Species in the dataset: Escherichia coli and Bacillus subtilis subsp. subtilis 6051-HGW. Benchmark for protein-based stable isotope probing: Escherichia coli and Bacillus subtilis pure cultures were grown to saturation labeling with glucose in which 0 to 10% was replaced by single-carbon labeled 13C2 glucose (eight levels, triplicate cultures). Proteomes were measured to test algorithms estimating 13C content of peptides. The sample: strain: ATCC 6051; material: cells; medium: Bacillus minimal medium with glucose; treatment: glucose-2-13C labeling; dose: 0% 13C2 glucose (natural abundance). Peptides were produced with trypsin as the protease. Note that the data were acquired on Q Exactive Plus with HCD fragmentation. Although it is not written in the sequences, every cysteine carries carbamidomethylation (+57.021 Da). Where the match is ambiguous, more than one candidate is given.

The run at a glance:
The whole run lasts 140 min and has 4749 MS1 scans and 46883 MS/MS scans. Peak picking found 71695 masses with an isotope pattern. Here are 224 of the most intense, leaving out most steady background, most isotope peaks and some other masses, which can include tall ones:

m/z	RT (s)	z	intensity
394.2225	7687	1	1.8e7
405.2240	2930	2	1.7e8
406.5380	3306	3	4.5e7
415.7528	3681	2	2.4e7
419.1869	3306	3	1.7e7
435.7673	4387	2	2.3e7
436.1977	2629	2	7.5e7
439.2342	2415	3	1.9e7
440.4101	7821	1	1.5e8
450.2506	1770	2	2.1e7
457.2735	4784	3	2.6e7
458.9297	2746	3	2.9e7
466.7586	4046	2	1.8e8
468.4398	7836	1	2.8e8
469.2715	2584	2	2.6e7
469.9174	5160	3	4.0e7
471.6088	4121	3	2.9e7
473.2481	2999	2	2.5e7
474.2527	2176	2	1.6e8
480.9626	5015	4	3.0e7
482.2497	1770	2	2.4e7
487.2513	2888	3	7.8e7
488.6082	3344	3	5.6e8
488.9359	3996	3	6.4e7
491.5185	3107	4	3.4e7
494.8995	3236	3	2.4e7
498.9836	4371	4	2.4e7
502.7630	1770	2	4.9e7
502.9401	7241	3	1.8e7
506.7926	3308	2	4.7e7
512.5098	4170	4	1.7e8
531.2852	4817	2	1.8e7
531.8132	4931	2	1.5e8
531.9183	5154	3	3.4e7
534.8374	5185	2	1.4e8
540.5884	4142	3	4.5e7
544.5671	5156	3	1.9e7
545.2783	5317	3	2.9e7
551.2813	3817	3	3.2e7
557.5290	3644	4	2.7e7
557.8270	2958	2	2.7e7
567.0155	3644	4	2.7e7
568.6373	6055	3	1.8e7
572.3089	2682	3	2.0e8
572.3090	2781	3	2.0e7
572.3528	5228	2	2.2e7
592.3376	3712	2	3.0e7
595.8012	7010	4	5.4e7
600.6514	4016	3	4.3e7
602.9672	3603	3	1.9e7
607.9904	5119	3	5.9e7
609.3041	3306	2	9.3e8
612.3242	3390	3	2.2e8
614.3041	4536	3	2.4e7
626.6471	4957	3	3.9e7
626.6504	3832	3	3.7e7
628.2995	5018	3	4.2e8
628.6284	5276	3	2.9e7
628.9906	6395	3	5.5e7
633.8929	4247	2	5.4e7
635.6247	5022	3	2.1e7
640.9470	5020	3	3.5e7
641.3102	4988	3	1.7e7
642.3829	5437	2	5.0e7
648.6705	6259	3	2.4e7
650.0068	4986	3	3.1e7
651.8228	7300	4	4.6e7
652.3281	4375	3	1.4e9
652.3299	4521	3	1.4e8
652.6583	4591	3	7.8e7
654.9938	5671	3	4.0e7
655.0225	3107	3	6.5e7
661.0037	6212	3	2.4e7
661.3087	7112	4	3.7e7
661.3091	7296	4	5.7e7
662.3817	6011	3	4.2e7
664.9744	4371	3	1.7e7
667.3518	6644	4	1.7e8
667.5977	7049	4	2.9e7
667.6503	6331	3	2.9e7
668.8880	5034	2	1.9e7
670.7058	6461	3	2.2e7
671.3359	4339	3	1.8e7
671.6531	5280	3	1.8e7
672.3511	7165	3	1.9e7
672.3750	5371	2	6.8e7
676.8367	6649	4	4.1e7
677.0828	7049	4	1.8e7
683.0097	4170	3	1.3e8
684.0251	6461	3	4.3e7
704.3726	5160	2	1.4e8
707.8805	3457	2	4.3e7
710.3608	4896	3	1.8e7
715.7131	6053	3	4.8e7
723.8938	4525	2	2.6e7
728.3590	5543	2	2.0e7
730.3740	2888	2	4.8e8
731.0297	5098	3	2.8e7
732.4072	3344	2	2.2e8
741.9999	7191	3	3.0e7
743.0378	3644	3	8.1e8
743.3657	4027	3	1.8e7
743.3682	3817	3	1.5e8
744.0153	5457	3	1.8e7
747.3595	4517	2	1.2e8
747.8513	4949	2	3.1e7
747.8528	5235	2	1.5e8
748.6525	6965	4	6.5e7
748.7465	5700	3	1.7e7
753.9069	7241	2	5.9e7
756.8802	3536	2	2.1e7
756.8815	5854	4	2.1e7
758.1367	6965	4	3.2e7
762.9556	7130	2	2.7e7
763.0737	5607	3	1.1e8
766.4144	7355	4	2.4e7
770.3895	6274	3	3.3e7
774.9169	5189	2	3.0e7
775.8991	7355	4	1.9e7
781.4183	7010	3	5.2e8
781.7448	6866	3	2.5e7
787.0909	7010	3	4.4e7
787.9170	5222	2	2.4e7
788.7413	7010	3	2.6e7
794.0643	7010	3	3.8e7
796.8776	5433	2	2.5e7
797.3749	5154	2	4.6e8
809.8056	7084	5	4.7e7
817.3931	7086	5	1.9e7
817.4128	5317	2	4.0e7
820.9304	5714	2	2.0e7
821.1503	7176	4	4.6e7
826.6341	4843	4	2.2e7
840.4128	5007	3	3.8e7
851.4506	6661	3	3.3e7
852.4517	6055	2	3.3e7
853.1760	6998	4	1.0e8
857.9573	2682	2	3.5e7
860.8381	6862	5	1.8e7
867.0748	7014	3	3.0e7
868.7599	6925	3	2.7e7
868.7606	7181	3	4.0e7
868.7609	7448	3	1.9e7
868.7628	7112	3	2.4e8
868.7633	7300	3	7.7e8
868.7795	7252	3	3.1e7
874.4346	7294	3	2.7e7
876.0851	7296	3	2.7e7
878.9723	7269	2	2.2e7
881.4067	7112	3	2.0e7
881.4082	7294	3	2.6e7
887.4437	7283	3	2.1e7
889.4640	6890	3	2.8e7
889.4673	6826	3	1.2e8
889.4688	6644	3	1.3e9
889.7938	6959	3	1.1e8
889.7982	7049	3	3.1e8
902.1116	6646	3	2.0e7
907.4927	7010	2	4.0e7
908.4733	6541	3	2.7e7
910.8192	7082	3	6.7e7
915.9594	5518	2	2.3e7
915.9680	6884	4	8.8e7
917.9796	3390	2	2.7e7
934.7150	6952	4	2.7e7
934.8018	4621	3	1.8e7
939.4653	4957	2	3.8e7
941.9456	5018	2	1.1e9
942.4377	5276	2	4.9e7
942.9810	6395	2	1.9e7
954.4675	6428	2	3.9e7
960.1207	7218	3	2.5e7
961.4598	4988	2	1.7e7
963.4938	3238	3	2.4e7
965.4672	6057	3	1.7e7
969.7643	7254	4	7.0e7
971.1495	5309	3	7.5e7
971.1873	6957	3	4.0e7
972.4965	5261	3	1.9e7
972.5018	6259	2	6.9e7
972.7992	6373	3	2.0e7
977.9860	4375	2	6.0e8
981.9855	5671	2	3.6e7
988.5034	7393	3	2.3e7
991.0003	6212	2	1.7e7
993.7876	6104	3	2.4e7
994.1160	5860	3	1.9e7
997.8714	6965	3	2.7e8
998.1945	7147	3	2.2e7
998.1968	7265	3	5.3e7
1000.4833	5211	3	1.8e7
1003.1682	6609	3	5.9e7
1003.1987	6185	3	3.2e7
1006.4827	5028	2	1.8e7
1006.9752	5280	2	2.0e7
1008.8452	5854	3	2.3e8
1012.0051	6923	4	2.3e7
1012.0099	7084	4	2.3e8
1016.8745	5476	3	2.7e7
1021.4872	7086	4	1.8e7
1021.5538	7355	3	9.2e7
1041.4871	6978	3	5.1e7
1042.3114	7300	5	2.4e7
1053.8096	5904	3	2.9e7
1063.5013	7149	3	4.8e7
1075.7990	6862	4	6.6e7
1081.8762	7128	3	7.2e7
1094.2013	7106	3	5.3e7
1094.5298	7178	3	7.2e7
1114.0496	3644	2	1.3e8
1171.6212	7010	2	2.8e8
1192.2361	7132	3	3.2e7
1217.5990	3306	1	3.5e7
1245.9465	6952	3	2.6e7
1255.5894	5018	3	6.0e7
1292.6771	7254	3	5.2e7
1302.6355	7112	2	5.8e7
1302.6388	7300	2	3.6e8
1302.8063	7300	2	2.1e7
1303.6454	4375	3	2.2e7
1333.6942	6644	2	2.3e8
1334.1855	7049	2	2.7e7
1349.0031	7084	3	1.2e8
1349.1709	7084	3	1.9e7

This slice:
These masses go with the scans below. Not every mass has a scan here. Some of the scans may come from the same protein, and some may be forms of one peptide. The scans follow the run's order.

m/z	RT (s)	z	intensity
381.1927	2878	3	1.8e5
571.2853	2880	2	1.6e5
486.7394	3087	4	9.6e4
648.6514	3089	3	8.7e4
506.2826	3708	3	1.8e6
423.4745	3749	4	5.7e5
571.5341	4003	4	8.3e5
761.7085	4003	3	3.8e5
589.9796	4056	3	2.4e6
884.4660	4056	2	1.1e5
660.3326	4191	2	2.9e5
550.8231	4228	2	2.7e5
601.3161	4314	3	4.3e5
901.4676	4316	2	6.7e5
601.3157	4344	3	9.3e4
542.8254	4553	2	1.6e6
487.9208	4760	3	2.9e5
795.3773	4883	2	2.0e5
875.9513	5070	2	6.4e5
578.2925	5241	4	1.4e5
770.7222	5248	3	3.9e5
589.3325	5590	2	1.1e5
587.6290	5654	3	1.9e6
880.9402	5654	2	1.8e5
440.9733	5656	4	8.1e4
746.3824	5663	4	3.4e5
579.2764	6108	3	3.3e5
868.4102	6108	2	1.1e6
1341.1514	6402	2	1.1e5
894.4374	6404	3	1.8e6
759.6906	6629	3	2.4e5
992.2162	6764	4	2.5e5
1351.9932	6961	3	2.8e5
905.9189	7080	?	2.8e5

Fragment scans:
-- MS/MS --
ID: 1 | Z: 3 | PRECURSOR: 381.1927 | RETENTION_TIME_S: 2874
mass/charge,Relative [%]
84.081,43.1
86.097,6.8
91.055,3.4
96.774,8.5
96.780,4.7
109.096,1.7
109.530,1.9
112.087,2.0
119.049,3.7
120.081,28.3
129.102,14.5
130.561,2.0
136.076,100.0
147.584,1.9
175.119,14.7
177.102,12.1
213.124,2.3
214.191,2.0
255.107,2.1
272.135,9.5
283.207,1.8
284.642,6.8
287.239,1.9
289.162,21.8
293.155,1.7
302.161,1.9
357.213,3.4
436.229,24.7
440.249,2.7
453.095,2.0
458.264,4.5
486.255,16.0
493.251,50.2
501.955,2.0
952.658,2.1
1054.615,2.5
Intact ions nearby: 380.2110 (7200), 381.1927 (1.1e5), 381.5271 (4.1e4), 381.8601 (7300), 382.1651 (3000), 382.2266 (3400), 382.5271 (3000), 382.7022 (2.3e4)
Candidates, best first:
1. KIDEYGFNR (near certain)
Source protein: Hydroxymethylpyrimidine/phosphomethylpyrimidine kinase (thiD, O31620)
What each peak is:
imm(Y): 136.076
y4: 493.251
imm(K-NH3): 84.081
imm(F): 120.081
y3: 436.229
y2: 289.162
b4: 486.255
y1: 175.119
y2-NH3: 272.135
imm(L/I): 86.097
a4: 458.264
b3: 357.213
a2: 214.191
imm(R-NH3): 112.087

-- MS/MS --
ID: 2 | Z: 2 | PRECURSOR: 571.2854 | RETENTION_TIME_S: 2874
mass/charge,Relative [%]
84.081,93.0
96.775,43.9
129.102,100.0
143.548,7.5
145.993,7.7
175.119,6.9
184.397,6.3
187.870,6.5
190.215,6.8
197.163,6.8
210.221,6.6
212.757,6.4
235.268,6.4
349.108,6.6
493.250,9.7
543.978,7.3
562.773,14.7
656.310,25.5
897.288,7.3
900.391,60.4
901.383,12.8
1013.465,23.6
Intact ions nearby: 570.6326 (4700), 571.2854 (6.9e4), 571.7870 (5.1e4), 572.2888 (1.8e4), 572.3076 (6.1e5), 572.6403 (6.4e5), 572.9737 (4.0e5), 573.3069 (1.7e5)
Candidates, best first:
1. KIDEYGFNR (near certain)
Source protein: Hydroxymethylpyrimidine/phosphomethylpyrimidine kinase (thiD, O31620)
What each peak is:
imm(K-NH3): 84.081
y7: 900.391
y5: 656.310
y8: 1013.465
p-NH3^2+: 562.773
y4: 493.250
y1: 175.119

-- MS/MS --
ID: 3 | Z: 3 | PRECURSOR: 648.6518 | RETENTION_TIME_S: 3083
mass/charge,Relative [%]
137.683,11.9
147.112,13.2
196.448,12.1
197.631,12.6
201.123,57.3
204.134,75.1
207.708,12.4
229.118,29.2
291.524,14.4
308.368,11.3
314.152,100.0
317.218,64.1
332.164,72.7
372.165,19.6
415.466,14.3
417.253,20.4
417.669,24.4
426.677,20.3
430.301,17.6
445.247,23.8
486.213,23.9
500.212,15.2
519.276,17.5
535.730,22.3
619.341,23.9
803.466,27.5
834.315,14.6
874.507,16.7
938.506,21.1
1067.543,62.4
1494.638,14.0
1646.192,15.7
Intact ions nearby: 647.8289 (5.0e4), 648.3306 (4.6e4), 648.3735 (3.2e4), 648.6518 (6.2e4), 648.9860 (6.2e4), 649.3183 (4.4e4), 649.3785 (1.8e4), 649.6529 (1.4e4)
Candidates, best first:
1. HTHGTGCTFAAALTAQTAK (very likely)
Source protein: Hydroxymethylpyrimidine/phosphomethylpyrimidine kinase (thiD, O31620)
What each peak is:
y2-NH3: 201.123
y8: 803.466
b8-H2O^2+: 417.669
y6: 619.341
b10^2+: 535.730
b8^2+: 426.677
y9: 874.507
b9^2+: 500.212
y1: 147.112

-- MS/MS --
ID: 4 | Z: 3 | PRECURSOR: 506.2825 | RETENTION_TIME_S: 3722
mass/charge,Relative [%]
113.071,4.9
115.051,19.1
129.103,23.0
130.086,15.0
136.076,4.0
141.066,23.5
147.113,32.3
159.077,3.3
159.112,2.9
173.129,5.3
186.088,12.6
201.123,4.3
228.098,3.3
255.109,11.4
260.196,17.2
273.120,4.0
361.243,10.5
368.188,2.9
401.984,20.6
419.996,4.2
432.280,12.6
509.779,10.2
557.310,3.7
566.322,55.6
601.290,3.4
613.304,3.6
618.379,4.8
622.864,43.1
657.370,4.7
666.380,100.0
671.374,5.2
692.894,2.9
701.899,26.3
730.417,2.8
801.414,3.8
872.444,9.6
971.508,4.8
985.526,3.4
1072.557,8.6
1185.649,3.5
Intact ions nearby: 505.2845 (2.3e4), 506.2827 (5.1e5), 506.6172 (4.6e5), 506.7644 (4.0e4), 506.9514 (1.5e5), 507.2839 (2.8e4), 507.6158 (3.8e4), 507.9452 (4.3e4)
Candidates, best first:
1. GGASLLRDESVATLK (near certain)
Source protein: Hydroxymethylpyrimidine/phosphomethylpyrimidine kinase (thiD, O31620)
What each peak is:
y12^2+: 666.380
y10^2+: 566.322
y11^2+: 622.864
y1: 147.113
y13^2+: 701.899
int AS-H2O: 141.066
y1-H2O: 129.103
b2: 115.051
y2: 260.196
y1-NH3: 130.086
y4: 432.280
b3: 186.088
b4-H2O: 255.109
y3: 361.243
y9^2+: 509.779
int SL-CO: 173.129
y6: 618.379
y12-H2O^2+: 657.370
int SL: 201.123
b4: 273.120
y10-H2O^2+: 557.310
int AS: 159.077
y13-H2O^2+: 692.894
b5-H2O: 368.188
y14^2+: 730.417

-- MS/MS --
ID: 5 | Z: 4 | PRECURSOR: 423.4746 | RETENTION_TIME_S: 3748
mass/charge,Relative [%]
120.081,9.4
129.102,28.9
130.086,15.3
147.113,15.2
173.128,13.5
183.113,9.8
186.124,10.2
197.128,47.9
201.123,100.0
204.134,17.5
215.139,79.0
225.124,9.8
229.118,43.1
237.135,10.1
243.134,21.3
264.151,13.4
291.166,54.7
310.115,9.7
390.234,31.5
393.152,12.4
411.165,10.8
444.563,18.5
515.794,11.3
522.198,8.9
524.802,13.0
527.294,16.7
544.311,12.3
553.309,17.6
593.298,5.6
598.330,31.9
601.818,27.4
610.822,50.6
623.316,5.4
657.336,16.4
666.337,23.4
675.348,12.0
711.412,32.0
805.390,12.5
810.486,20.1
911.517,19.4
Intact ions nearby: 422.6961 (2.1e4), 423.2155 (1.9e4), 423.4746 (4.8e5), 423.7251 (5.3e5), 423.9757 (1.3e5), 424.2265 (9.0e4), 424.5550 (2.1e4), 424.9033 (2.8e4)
Candidates, best first: unassigned

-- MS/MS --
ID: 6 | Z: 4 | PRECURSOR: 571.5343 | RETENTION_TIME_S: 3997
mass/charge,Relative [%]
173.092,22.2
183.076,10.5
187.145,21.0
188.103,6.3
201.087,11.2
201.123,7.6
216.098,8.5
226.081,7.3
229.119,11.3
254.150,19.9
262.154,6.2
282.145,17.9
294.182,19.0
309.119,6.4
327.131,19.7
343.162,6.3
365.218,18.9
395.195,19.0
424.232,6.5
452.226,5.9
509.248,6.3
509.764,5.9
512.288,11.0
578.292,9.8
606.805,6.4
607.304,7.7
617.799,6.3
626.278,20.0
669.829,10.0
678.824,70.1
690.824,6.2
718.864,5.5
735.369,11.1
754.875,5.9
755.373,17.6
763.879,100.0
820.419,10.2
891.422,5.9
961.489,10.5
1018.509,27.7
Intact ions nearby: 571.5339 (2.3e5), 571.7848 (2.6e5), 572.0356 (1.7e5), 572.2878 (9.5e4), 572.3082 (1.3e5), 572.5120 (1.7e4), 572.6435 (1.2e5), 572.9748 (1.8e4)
Candidates, best first:
1. EAVENTLGIGSGHGPTNHFAFK (near certain)
Source protein: Hydroxymethylpyrimidine/phosphomethylpyrimidine kinase (thiD, O31620)
What each peak is:
y15^2+: 763.879
y13^2+: 678.824
y9: 1018.509
a2: 173.092
b6-H2O: 626.278
y2: 294.182
y3: 365.218
b3-H2O: 282.145
y15-NH3^2+: 755.373
int VE: 229.119
b2: 201.087
y14^2+: 735.369
y4: 512.288
b2-H2O: 183.076
y8: 961.489
y16^2+: 820.419
y13-H2O^2+: 669.829
y10^2+: 578.292
int NT: 216.098
y11^2+ M+1: 607.304
int VE-CO: 201.123
y11^2+: 606.805
int NT-CO: 188.103
int VEN: 343.162
y9^2+: 509.764
y15-H2O^2+: 754.875

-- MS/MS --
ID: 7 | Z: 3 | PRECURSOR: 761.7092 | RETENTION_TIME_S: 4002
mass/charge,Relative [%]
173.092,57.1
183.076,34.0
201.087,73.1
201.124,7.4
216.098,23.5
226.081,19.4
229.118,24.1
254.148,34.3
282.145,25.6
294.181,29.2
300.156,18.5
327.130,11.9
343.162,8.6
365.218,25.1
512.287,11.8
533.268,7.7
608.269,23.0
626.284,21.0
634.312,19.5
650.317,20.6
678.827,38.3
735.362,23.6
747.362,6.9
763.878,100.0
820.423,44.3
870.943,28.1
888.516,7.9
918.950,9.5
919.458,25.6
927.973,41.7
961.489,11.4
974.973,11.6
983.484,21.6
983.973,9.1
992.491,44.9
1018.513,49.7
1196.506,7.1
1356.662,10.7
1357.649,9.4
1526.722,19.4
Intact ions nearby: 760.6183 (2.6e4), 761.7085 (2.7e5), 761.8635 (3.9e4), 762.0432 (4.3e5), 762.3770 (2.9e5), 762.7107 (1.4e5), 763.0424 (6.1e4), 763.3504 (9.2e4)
The same neutral mass as scan 6, at another charge and at about the same time. The peaks in common include that scan's y3, y4, y8, y9, y13^2+, y14^2+, y15^2+ and y16^2+.
Candidates, best first:
1. EAVENTLGIGSGHGPTNHFAFK (near certain)
Source protein: Hydroxymethylpyrimidine/phosphomethylpyrimidine kinase (thiD, O31620)
What each peak is:
y15^2+: 763.878
b2: 201.087
a2: 173.092
y9: 1018.513
y19^2+: 992.491
y16^2+: 820.423
y18^2+: 927.973
y13^2+: 678.827
b2-H2O: 183.076
y2: 294.181
y17^2+: 870.943
b3-H2O: 282.145
y18-NH3^2+: 919.458
y3: 365.218
int VE: 229.118
y14^2+: 735.362
int NT: 216.098
y19-H2O^2+: 983.484
b6-H2O: 626.284
y12^2+: 650.317
b3: 300.156
y4: 512.287
y8: 961.489
y18-H2O^2+: 918.950
y19-NH3^2+: 983.973
int VEN: 343.162
int VE-CO: 201.124

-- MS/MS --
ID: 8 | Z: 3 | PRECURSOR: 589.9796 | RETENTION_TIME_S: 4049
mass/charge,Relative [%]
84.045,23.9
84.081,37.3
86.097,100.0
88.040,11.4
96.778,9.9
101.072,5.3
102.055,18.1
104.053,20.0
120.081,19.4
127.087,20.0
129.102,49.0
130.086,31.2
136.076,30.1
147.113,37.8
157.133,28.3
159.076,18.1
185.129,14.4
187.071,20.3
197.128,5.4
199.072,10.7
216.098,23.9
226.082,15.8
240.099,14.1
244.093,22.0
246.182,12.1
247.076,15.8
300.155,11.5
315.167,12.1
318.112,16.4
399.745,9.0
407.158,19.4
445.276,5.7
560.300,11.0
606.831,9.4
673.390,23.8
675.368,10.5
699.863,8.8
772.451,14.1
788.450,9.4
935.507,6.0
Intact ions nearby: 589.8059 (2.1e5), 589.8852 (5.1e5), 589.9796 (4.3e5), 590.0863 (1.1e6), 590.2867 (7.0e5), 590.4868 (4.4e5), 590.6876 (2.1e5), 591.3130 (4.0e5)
Candidates, best first:
1. QQIDAVAEDLRPDAVK (very likely)
Source protein: Hydroxymethylpyrimidine/phosphomethylpyrimidine kinase (thiD, O31620)
What each peak is:
imm(L/I): 86.097
y1-H2O: 129.102
y1: 147.113
imm(K-NH3): 84.081
y1-NH3: 130.086
imm(E-H2O): 84.045
imm(E): 102.055
b2-NH3: 240.099
y2: 246.182
int IDA: 300.155
imm(D): 88.040
y11^2+: 606.831
y7^2+: 399.745
y13^2+: 699.863
a1: 101.072
Likely co-fragmented peptide: NEYVLDIQGK [z=2] - b2 244.093, b3 407.158, y4 445.276, y5 560.300, y6 673.390, y7 772.451

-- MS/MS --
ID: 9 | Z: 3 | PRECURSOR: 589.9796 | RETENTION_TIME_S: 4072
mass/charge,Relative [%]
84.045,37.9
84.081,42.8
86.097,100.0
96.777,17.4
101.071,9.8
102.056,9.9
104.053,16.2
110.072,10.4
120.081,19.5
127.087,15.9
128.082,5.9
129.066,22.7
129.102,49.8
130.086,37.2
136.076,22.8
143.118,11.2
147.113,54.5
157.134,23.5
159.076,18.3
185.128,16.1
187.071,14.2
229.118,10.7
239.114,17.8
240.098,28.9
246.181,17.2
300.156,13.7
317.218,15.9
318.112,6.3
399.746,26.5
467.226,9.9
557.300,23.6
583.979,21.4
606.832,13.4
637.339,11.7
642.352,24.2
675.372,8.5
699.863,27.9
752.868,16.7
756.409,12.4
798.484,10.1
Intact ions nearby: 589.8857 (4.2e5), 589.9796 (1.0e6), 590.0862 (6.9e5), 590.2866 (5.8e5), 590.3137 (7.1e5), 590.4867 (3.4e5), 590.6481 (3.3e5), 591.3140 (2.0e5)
The same precursor as scan 8 and at about the same time. Shared peaks include scan 8's y1, y2, y7^2+, y11^2+ and y13^2+.
Candidates, best first:
1. QQIDAVAEDLRPDAVK (near certain)
Source protein: Hydroxymethylpyrimidine/phosphomethylpyrimidine kinase (thiD, O31620)
What each peak is:
imm(L/I): 86.097
y1: 147.113
y1-H2O: 129.102
imm(K-NH3): 84.081
imm(E-H2O): 84.045
y1-NH3: 130.086
b2-NH3: 240.098
y13^2+: 699.863
y7^2+: 399.746
y12^2+: 642.352
y10^2+: 557.300
p-H2O^3+: 583.979
int DA-CO: 159.076
b2-H2O: 239.114
y2: 246.181
b14-H2O^2+: 752.868
y3: 317.218
int DA: 187.071
int IDA: 300.156
y11^2+: 606.832
y14^2+: 756.409
int ID: 229.118
y7: 798.484
b4-H2O: 467.226
imm(E): 102.056
a1: 101.071

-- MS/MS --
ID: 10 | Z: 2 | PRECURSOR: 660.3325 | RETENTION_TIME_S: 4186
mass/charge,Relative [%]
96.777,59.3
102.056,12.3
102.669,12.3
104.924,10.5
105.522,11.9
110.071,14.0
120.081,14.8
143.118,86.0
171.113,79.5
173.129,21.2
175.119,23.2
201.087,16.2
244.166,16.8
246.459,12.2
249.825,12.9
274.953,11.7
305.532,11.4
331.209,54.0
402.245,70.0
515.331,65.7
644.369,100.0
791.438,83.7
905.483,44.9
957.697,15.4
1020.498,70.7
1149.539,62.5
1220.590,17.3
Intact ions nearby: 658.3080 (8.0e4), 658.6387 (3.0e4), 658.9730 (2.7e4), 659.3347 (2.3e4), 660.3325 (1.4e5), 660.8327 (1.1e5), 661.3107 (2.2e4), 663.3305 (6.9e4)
Candidates, best first:
1. VAEDNFEIAGVR (near certain)
Source protein: Uncharacterized N-acetyltransferase YuaI (yuaI, O32075)
What each peak is:
y6: 644.369
a2: 143.118
y7: 791.438
b2: 171.113
y9: 1020.498
y4: 402.245
y5: 515.331
y10: 1149.539
y3: 331.209
y8: 905.483
y1: 175.119
y11: 1220.590
int AE: 201.087
imm(F): 120.081
imm(E): 102.056

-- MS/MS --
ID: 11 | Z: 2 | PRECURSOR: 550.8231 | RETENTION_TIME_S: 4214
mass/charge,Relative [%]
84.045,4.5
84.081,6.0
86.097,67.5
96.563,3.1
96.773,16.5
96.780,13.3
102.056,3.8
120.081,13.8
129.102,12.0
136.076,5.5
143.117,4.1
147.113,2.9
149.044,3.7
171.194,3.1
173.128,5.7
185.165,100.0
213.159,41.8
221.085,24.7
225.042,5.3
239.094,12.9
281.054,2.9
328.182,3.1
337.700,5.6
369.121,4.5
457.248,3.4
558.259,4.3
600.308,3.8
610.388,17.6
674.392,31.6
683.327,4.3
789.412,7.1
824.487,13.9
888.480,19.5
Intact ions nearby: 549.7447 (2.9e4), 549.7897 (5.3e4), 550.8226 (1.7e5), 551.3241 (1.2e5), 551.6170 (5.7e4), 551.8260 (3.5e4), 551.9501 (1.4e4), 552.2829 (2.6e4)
Candidates, best first:
1. VIVDPVM[Oxidation]IAK (very likely)
Source protein: Hydroxymethylpyrimidine/phosphomethylpyrimidine kinase (thiD, O31620)
What each peak is:
a2: 185.165
imm(L/I): 86.097
b2: 213.159
y6: 674.392
y8: 888.480
y6-CH4SO: 610.388
y8-CH4SO: 824.487
y1-H2O: 129.102
y7: 789.412
imm(K-NH3): 84.081
y6^2+: 337.700
int PVM[Oxidation]I: 457.248
y1: 147.113

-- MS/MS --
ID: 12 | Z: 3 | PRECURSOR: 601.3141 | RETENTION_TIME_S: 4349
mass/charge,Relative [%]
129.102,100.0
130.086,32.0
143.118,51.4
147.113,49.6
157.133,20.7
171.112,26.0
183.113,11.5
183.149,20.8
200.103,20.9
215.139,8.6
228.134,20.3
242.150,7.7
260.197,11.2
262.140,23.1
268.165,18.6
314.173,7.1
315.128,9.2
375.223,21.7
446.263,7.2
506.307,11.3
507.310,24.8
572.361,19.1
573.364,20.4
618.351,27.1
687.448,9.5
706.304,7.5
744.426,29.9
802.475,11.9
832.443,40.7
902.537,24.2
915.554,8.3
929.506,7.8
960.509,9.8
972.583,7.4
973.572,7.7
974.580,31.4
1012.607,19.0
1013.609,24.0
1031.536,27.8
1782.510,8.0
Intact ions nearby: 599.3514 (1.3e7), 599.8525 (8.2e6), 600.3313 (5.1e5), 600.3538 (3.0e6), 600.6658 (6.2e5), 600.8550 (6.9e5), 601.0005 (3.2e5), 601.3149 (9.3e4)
Candidates, best first:
1. ALTIAGSDSGGGAGIQADIK (very likely)
Source protein: Hydroxymethylpyrimidine/phosphomethylpyrimidine kinase (thiD, O31620)
What each peak is:
y1-H2O: 129.102
y1: 147.113
y1-NH3: 130.086
y7: 744.426
y3: 375.223
a2: 157.133
b3-H2O: 268.165
y2: 260.197
int QAD: 315.128
y10: 929.506
int IAG: 242.150
y4: 446.263

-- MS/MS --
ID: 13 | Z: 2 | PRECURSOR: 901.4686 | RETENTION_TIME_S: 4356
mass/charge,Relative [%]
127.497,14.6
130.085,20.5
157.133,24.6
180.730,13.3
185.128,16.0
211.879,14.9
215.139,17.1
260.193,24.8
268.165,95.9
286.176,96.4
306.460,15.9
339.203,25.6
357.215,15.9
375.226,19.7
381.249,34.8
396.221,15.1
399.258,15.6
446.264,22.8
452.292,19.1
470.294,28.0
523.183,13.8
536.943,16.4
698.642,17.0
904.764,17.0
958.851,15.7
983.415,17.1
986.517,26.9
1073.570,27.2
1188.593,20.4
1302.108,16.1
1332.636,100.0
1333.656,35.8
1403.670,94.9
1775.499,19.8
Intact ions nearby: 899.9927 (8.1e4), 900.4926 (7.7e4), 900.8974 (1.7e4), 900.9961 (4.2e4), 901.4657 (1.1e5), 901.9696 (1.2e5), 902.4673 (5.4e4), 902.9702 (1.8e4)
Same neutral mass as scan 12, at another charge and at about the same time. Recurring here: scan 12's y2, y3 and y4.
Candidates, best first:
1. ALTIAGSDSGGGAGIQADIK (near certain)
Source protein: Hydroxymethylpyrimidine/phosphomethylpyrimidine kinase (thiD, O31620)
What each peak is:
y15: 1332.636
b3: 286.176
b3-H2O: 268.165
y16: 1403.670
b4-H2O: 381.249
b5: 470.294
y12: 1073.570
y11: 986.517
y2: 260.193
a2: 157.133
y4: 446.264
y1-NH3: 130.085
y13: 1188.593
y3: 375.226
b5-H2O: 452.292
int LT: 215.139
b2: 185.128
y3-H2O: 357.215
b4: 399.258

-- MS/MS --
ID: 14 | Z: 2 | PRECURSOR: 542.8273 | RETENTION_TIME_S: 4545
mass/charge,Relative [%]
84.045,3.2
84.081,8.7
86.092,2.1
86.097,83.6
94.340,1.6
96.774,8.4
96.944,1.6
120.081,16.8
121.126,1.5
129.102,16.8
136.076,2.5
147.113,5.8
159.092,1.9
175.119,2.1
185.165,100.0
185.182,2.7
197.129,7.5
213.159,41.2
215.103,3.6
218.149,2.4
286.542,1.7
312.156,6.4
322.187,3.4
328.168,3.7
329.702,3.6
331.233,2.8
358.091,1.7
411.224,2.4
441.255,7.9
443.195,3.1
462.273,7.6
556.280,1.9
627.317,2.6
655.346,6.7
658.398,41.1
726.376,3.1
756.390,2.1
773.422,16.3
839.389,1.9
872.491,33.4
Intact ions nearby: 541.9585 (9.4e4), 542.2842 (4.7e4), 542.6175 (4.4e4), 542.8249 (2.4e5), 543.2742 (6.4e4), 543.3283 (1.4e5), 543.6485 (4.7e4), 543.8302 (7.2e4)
Relative to scan 11, the neutral mass is about 15.99 Da lighter. Recurring here: that scan's b2 and y1. Moved by the same mass, divided by the ion's charge: that scan's y6 to 658.398, y6^2+ to 329.702, y7 to 773.422, y8 to 872.491.
Candidates, best first:
1. VIVDPVMIAK (near certain)
Source protein: Hydroxymethylpyrimidine/phosphomethylpyrimidine kinase (thiD, O31620)
What each peak is:
a2: 185.165
imm(L/I): 86.097
b2: 213.159
y6: 658.398
y8: 872.491
y1-H2O: 129.102
y7: 773.422
imm(K-NH3): 84.081
int PVMI: 441.255
y4: 462.273
int PV: 197.129
int VDP: 312.156
y1: 147.113
int PVM: 328.168
y6^2+: 329.702
int VD: 215.103
int DPVM: 443.195
y3: 331.233
y2: 218.149
int VDPV: 411.224
y7-NH3: 756.390

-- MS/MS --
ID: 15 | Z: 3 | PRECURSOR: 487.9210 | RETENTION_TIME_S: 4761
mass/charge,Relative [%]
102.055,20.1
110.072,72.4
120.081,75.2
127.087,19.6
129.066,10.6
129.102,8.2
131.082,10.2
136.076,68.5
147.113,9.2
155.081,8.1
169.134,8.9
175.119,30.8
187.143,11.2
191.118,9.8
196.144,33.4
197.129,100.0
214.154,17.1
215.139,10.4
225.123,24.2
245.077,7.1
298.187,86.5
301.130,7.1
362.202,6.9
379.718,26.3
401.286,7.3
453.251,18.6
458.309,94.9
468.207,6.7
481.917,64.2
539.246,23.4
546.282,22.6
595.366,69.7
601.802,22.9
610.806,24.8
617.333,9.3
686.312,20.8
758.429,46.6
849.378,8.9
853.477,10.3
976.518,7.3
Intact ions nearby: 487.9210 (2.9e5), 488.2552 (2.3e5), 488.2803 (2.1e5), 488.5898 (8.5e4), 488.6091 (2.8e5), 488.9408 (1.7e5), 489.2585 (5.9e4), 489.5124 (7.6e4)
Candidates, best first:
1. QLEDAFYHGLLR (near certain)
Source protein: Uncharacterized HTH-type transcriptional regulator YezE (yezE, Q7WY76)
What each peak is:
y4: 458.309
y5^2+: 298.187
imm(F): 120.081
imm(H): 110.072
y5: 595.366
imm(Y): 136.076
p-H2O^3+: 481.917
y6: 758.429
y1: 175.119
y6^2+: 379.718
y10^2+: 610.806
b2-NH3: 225.123
b5-H2O: 539.246
y10-H2O^2+: 601.802
y9^2+: 546.282
b6-H2O: 686.312
imm(E): 102.055
y7^2+: 453.251
a2: 214.154
b7-H2O: 849.378
y3: 401.286
int ED: 245.077
int YH: 301.130
b4-H2O: 468.207

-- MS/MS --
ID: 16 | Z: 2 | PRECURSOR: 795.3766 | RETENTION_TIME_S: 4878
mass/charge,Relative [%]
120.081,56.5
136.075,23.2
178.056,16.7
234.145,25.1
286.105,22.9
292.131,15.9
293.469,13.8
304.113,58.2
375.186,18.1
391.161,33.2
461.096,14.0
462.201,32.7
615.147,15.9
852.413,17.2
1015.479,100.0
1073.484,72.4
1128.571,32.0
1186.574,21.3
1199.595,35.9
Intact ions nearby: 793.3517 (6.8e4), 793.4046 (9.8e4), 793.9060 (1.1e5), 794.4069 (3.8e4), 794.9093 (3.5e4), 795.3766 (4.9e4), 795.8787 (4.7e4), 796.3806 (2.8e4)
Candidates, best first:
1. FDQALYQDDFISK (very likely)
Source protein: Penicillin-binding protein 4* (pbpE, P32959)
What each peak is:
y8: 1015.479
imm(F): 120.081
y10: 1199.595
b3: 391.161
b4: 462.201
y9: 1128.571
y2: 234.145
imm(Y): 136.075
y7: 852.413
int YQ: 292.131

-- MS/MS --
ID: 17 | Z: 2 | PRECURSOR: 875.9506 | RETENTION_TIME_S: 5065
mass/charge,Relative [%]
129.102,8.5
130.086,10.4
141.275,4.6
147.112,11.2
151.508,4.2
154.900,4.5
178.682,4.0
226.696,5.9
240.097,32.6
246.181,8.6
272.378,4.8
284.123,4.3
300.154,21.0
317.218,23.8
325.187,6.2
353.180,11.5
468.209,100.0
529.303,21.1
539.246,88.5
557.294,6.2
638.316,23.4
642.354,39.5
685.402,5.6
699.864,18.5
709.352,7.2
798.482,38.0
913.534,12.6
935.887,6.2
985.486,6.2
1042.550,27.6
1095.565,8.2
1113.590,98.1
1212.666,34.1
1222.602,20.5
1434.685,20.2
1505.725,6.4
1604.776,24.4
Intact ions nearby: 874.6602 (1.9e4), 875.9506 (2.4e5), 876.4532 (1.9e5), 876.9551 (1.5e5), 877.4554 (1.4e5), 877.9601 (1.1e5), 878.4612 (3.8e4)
Relative to scan 8, this peptide measures about 17.03 Da lighter. The peaks in common include that scan's y1, y2 and y13^2+.
Candidates, best first:
1. [Gln->pyro-Glu]-QQIDAVAEDLRPDAVK (near certain)
Source protein: Hydroxymethylpyrimidine/phosphomethylpyrimidine kinase (thiD, O31620)
What each peak is:
b4: 468.209
y10: 1113.590
b5: 539.246
y12^2+: 642.354
y7: 798.482
y11: 1212.666
b2: 240.097
y9: 1042.550
b15: 1604.776
y3: 317.218
b6: 638.316
y5: 529.303
int IDA: 300.154
b11: 1222.602
b13: 1434.685
y13^2+: 699.864
b3: 353.180
y1: 147.112
y1-NH3: 130.086
y2: 246.181
y1-H2O: 129.102
y10-H2O: 1095.565
b7: 709.352
b14: 1505.725
a3: 325.187
y10^2+: 557.294
y6: 685.402
int PDA: 284.123

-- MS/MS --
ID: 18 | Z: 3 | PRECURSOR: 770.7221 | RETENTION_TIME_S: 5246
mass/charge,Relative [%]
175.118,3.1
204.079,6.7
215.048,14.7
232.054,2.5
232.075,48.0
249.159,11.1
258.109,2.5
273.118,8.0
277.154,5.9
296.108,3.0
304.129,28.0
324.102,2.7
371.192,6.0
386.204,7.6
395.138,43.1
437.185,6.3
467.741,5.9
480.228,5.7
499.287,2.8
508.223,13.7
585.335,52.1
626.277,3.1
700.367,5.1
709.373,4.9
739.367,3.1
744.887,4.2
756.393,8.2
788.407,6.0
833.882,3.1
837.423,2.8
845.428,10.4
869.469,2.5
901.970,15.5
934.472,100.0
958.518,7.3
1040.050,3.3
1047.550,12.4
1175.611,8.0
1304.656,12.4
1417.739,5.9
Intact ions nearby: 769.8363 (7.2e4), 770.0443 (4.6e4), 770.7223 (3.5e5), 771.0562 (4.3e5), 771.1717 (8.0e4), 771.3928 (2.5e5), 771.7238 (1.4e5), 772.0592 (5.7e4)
Candidates, best first:
1. ACYIINSAIEQIPHDPELAR (near certain)
Source protein: Uncharacterized HTH-type transcriptional regulator YezE (yezE, Q7WY76)
What each peak is:
y8: 934.472
y5: 585.335
b2: 232.075
b3: 395.138
y16^2+: 901.970
b4: 508.223
y11: 1304.656
y9: 1047.550
int YI-CO: 249.159
y15^2+: 845.428
int NSA: 273.118
y10: 1175.611
int INSA: 386.204
y17^2+: 958.518
a2: 204.079
int CYI: 437.185
int IEQ: 371.192
y14^2+: 788.407
int YI: 277.154
y8^2+: 467.741
y12: 1417.739
a4: 480.228
y6: 700.367
y12^2+: 709.373
y13^2+: 744.887
y18^2+: 1040.050
y1: 175.118
int CY-CO: 296.108
y7: 837.423
int CY: 324.102
int EQ: 258.109

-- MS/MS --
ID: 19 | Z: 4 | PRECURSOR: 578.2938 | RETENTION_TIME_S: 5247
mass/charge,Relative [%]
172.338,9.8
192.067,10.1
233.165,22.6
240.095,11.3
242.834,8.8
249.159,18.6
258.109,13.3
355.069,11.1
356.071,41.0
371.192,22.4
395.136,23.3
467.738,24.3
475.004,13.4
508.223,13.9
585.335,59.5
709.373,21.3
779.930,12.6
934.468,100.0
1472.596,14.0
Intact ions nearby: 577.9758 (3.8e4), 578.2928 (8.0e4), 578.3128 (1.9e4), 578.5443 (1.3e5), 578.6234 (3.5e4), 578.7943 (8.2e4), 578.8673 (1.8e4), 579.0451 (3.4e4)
The same neutral mass as scan 18, at another charge and at about the same time. The peaks in common include scan 18's b3, b4, y5, y8, y8^2+ and y12^2+.
Candidates, best first:
1. ACYIINSAIEQIPHDPELAR (very likely)
Source protein: Uncharacterized HTH-type transcriptional regulator YezE (yezE, Q7WY76)
What each peak is:
y8: 934.468
y5: 585.335
y8^2+: 467.738
b3: 395.136
int IEQ: 371.192
y12^2+: 709.373
b4: 508.223
int EQ: 258.109
int EQ-H2O: 240.095

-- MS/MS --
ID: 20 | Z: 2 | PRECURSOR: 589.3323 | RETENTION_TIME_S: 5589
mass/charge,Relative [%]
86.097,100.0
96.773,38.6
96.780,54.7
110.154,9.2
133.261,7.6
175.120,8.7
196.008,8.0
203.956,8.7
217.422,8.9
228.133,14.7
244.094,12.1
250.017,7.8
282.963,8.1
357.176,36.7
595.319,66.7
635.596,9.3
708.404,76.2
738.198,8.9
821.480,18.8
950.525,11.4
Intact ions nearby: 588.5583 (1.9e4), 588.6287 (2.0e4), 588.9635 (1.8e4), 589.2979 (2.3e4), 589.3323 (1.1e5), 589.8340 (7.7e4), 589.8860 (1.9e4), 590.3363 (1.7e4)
Candidates, best first:
1. LNELLSVFSR (near certain)
Source protein: Pyrroline-5-carboxylate reductase 3 (proG, Q00777)
What each peak is:
imm(L/I): 86.097
y6: 708.404
y5: 595.319
b3: 357.176
y7: 821.480
b2: 228.133
int NE: 244.094
y8: 950.525
y1: 175.120

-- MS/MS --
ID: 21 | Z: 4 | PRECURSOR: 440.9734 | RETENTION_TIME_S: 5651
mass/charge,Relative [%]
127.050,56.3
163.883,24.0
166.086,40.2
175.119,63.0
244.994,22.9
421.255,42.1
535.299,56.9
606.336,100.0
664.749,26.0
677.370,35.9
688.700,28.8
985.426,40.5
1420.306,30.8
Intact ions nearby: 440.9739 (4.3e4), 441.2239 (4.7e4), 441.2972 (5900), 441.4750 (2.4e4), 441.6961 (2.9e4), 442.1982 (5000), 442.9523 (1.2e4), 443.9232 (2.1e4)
Candidates, best first:
1. GDSIHQAFEVAANFVR (very likely)
Source protein: Hydroxymethylpyrimidine/phosphomethylpyrimidine kinase (thiD, O31620)
What each peak is:
y5: 606.336
y1: 175.119
y4: 535.299
y3: 421.255
y6: 677.370

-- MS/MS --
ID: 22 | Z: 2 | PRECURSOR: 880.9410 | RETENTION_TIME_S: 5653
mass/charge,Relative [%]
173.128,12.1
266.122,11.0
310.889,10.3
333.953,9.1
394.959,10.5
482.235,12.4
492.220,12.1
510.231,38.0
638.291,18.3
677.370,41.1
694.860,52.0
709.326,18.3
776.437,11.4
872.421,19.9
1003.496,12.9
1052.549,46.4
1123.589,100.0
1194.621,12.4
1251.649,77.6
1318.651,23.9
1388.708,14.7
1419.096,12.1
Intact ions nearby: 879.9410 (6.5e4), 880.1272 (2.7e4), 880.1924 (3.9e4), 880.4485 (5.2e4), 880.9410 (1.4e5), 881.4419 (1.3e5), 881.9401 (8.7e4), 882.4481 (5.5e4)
Candidates, best first:
1. GDSIHQAFEVAANFVR (very likely)
Source protein: Hydroxymethylpyrimidine/phosphomethylpyrimidine kinase (thiD, O31620)
What each peak is:
y10: 1123.589
y11: 1251.649
y12^2+: 694.860
y9: 1052.549
y6: 677.370
b5: 510.231
p-NH3^2+: 872.421
b6: 638.291
b7: 709.326
y12: 1388.708
a5: 482.235
b5-H2O: 492.220
y7: 776.437

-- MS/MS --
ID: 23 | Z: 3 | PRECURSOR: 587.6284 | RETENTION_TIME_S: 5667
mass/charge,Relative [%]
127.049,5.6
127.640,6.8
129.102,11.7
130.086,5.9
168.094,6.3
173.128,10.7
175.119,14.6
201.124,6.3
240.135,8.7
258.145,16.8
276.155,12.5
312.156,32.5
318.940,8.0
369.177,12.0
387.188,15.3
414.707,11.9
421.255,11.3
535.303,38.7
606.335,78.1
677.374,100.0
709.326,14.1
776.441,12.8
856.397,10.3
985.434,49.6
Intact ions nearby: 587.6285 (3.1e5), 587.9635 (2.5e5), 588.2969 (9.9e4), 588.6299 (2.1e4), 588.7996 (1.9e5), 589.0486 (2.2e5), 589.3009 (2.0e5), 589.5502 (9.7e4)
Same neutral mass as scan 21, in a different charge state and at about the same time. Shared peaks include that scan's y1, y3, y4, y5 and y6.
Candidates, best first:
1. GDSIHQAFEVAANFVR (near certain)
Source protein: Hydroxymethylpyrimidine/phosphomethylpyrimidine kinase (thiD, O31620)
What each peak is:
y6: 677.374
y5: 606.335
b9: 985.434
y4: 535.303
y1: 175.119
b7: 709.326
y7: 776.441
y3: 421.255
int SI-CO: 173.128
b8: 856.397
int SI: 201.124

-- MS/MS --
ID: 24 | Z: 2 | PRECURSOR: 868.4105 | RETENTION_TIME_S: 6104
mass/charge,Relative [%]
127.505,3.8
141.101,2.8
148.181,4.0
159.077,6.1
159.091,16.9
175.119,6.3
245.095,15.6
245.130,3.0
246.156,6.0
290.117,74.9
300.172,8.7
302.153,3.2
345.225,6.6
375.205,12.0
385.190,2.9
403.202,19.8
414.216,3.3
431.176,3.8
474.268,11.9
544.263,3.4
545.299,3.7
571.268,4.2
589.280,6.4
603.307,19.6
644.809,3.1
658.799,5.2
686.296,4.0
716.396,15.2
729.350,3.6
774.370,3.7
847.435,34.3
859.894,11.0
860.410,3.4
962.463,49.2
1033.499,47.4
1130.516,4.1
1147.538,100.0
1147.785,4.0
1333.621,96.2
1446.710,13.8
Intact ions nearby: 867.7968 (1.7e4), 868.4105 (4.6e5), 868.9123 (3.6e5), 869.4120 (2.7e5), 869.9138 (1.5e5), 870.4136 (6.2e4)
Candidates, best first:
1. TGMLWNADMIEEVAR (near certain)
Source protein: Hydroxymethylpyrimidine/phosphomethylpyrimidine kinase (thiD, O31620)
What each peak is:
y10: 1147.538
y11: 1333.621
b3: 290.117
y8: 962.463
y9: 1033.499
y7: 847.435
b4: 403.202
y5: 603.307
imm(W): 159.091
y6: 716.396
y12: 1446.710
a4: 375.205
y4: 474.268
p-NH3^2+: 859.894
int LW: 300.172
y3: 345.225
b5: 589.280
y1: 175.119
b2: 159.077
y2: 246.156
y11-NH3^2+: 658.799
b5-H2O: 571.268
y10-NH3: 1130.516
b6-NH3: 686.296
int LWN: 414.216
int GML: 302.153
int ML: 245.130
b4-H2O: 385.190

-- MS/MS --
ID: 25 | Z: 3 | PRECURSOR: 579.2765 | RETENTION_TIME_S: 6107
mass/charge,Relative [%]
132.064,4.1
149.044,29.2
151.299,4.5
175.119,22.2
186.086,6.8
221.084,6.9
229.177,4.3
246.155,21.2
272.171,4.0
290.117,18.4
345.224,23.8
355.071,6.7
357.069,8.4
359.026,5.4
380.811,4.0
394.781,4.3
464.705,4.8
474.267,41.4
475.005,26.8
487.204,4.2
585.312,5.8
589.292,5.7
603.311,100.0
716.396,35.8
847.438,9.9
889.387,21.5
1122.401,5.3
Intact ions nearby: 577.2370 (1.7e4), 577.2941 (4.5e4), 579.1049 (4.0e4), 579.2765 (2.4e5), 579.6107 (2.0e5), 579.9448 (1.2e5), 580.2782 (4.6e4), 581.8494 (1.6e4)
The same neutral mass as scan 24, at another charge and at about the same time. The peaks in common include that scan's b3, y1, y2, y3, y4, y5, y6 and y7.
Candidates, best first:
1. TGMLWNADMIEEVAR (near certain)
Source protein: Hydroxymethylpyrimidine/phosphomethylpyrimidine kinase (thiD, O31620)
What each peak is:
y5: 603.311
y4: 474.267
y6: 716.396
y3: 345.224
y1: 175.119
b8: 889.387
y2: 246.155
b3: 290.117
y7: 847.438
int NA: 186.086

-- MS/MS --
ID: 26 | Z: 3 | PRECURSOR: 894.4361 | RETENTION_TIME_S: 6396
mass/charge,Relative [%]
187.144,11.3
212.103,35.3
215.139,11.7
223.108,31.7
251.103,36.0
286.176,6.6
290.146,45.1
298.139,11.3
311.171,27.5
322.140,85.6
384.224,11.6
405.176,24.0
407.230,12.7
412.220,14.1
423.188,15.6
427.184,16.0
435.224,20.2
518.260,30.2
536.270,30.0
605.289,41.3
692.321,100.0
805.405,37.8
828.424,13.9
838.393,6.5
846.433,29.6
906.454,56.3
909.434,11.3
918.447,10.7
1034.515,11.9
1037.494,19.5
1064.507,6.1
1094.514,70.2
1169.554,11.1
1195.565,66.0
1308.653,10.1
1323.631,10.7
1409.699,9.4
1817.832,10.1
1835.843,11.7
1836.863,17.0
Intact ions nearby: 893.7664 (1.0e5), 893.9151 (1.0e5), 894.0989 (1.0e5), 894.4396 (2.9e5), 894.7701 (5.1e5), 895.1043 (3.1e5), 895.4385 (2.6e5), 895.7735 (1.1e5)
Candidates, best first:
1. SYAITPNVPEAETLTGMTISSLDDR (near certain)
Source protein: Hydroxymethylpyrimidine/phosphomethylpyrimidine kinase (thiD, O31620)
What each peak is:
y6: 692.321
b3: 322.140
y10: 1094.514
y11: 1195.565
y8: 906.454
y2: 290.146
y5: 605.289
y7: 805.405
b2: 251.103
int PN: 212.103
a2: 223.108
y4: 518.260
b5: 536.270
b8: 846.433
int PNV: 311.171
y3: 405.176
b4: 435.224
y9: 1037.494
int PEAE: 427.184
int TPNV: 412.220
b8-H2O: 828.424
a4: 407.230
int IT: 215.139
int IT-CO: 187.144
y17-H2O^2+: 909.434
int PEA: 298.139
y17^2+: 918.447
y12: 1308.653
y13: 1409.699
int AIT: 286.176
y20-H2O^2+: 1064.507

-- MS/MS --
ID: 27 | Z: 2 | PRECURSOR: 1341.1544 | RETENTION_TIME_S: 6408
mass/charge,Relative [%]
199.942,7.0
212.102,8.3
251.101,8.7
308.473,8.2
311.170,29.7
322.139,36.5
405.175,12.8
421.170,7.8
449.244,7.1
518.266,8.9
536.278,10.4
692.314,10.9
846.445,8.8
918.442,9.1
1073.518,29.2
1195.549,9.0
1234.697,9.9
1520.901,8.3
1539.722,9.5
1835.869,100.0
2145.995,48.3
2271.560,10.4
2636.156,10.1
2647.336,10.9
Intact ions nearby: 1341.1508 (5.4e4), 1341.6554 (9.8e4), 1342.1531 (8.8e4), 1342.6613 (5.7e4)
Same neutral mass as scan 26, in a different charge state and at about the same time. The peaks in common include that scan's b3, b5, b8, y3, y4, y6, y11 and y17^2+.
Candidates, best first:
1. SYAITPNVPEAETLTGMTISSLDDR (very likely)
Source protein: Hydroxymethylpyrimidine/phosphomethylpyrimidine kinase (thiD, O31620)
What each peak is:
y17: 1835.869
y20: 2145.995
b3: 322.139
int PNV: 311.170
y20^2+: 1073.518
y3: 405.175
y6: 692.314
b5: 536.278
y17^2+: 918.442
y11: 1195.549
y4: 518.266
b8: 846.445
b2: 251.101
int PN: 212.102

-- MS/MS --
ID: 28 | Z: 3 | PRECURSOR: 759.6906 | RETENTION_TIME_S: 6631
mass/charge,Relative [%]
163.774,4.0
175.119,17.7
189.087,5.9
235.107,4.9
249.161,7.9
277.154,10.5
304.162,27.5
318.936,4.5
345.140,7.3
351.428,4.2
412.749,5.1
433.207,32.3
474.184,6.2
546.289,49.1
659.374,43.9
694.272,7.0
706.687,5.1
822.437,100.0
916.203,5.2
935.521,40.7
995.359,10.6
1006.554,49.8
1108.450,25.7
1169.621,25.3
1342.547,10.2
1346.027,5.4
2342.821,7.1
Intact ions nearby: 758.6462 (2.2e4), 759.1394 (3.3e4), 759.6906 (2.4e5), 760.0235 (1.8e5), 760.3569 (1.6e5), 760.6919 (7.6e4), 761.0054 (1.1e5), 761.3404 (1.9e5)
Candidates, best first:
1. SEQEGYDGELYAIYLLEER (near certain)
Source protein: Uncharacterized N-acetyltransferase YuaI (yuaI, O32075)
What each peak is:
y6: 822.437
y8: 1006.554
y4: 546.289
y5: 659.374
y7: 935.521
y3: 433.207
y2: 304.162
b10: 1108.450
y9: 1169.621
y1: 175.119
b9: 995.359
int LY: 277.154
b12: 1342.547
int LY-CO: 249.161
b3: 345.140
b6: 694.272
b4: 474.184
a2: 189.087
int YA: 235.107

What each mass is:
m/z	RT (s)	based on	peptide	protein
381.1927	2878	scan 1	KIDEYGFNR	thiD
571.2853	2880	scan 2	KIDEYGFNR	thiD
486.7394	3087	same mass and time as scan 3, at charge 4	HTHGTGCTFAAALTAQTAK	thiD
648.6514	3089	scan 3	HTHGTGCTFAAALTAQTAK	thiD
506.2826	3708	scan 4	GGASLLRDESVATLK	thiD
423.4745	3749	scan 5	unassigned	-
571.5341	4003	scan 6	EAVENTLGIGSGHGPTNHFAFK	thiD
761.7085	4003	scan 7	EAVENTLGIGSGHGPTNHFAFK	thiD
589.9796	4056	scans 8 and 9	QQIDAVAEDLRPDAVK	thiD
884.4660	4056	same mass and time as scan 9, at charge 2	QQIDAVAEDLRPDAVK	thiD
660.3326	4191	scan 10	VAEDNFEIAGVR	yuaI
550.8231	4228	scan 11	VIVDPVM[Oxidation]IAK	thiD
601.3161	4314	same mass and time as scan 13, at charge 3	ALTIAGSDSGGGAGIQADIK	thiD
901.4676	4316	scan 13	ALTIAGSDSGGGAGIQADIK	thiD
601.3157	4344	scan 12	ALTIAGSDSGGGAGIQADIK	thiD
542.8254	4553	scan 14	VIVDPVMIAK	thiD
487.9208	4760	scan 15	QLEDAFYHGLLR	yezE
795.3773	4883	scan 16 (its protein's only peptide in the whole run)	FDQALYQDDFISK	pbpE (rests on one peptide)
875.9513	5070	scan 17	[Gln->pyro-Glu]-QQIDAVAEDLRPDAVK	thiD
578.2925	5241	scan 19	ACYIINSAIEQIPHDPELAR	yezE
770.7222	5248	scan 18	ACYIINSAIEQIPHDPELAR	yezE
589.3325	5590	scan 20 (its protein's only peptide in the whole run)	LNELLSVFSR	proG (rests on one peptide)
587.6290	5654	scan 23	GDSIHQAFEVAANFVR	thiD
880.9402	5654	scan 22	GDSIHQAFEVAANFVR	thiD
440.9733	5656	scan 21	GDSIHQAFEVAANFVR	thiD
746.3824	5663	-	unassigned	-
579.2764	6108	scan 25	TGMLWNADMIEEVAR	thiD
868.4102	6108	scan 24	TGMLWNADMIEEVAR	thiD
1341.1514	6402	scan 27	SYAITPNVPEAETLTGMTISSLDDR	thiD
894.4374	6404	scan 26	SYAITPNVPEAETLTGMTISSLDDR	thiD
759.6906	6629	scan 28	SEQEGYDGELYAIYLLEER	yuaI
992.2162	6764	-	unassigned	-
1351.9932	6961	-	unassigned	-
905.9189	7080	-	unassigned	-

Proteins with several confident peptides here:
- Scans 1, 2, 3, 4, 6, 7, 8, 9, 11, 12, 13, 14, 17, 21, 22, 23, 24, 25, 26 and 27: 10 peptides of Hydroxymethylpyrimidine/phosphomethylpyrimidine kinase (thiD, O31620). These scans cover residues 6-25, 62-126, 133-157 and 207-263 of its 271 residues.
- Scans 10 and 28: 2 peptides of Uncharacterized N-acetyltransferase YuaI (yuaI, O32075). These scans cover residues 77-95 and 142-153 of its 173 residues.
- Scans 15, 18 and 19: 2 peptides of Uncharacterized HTH-type transcriptional regulator YezE (yezE, Q7WY76). These scans cover residues 103-122 and 130-141 of its 194 residues.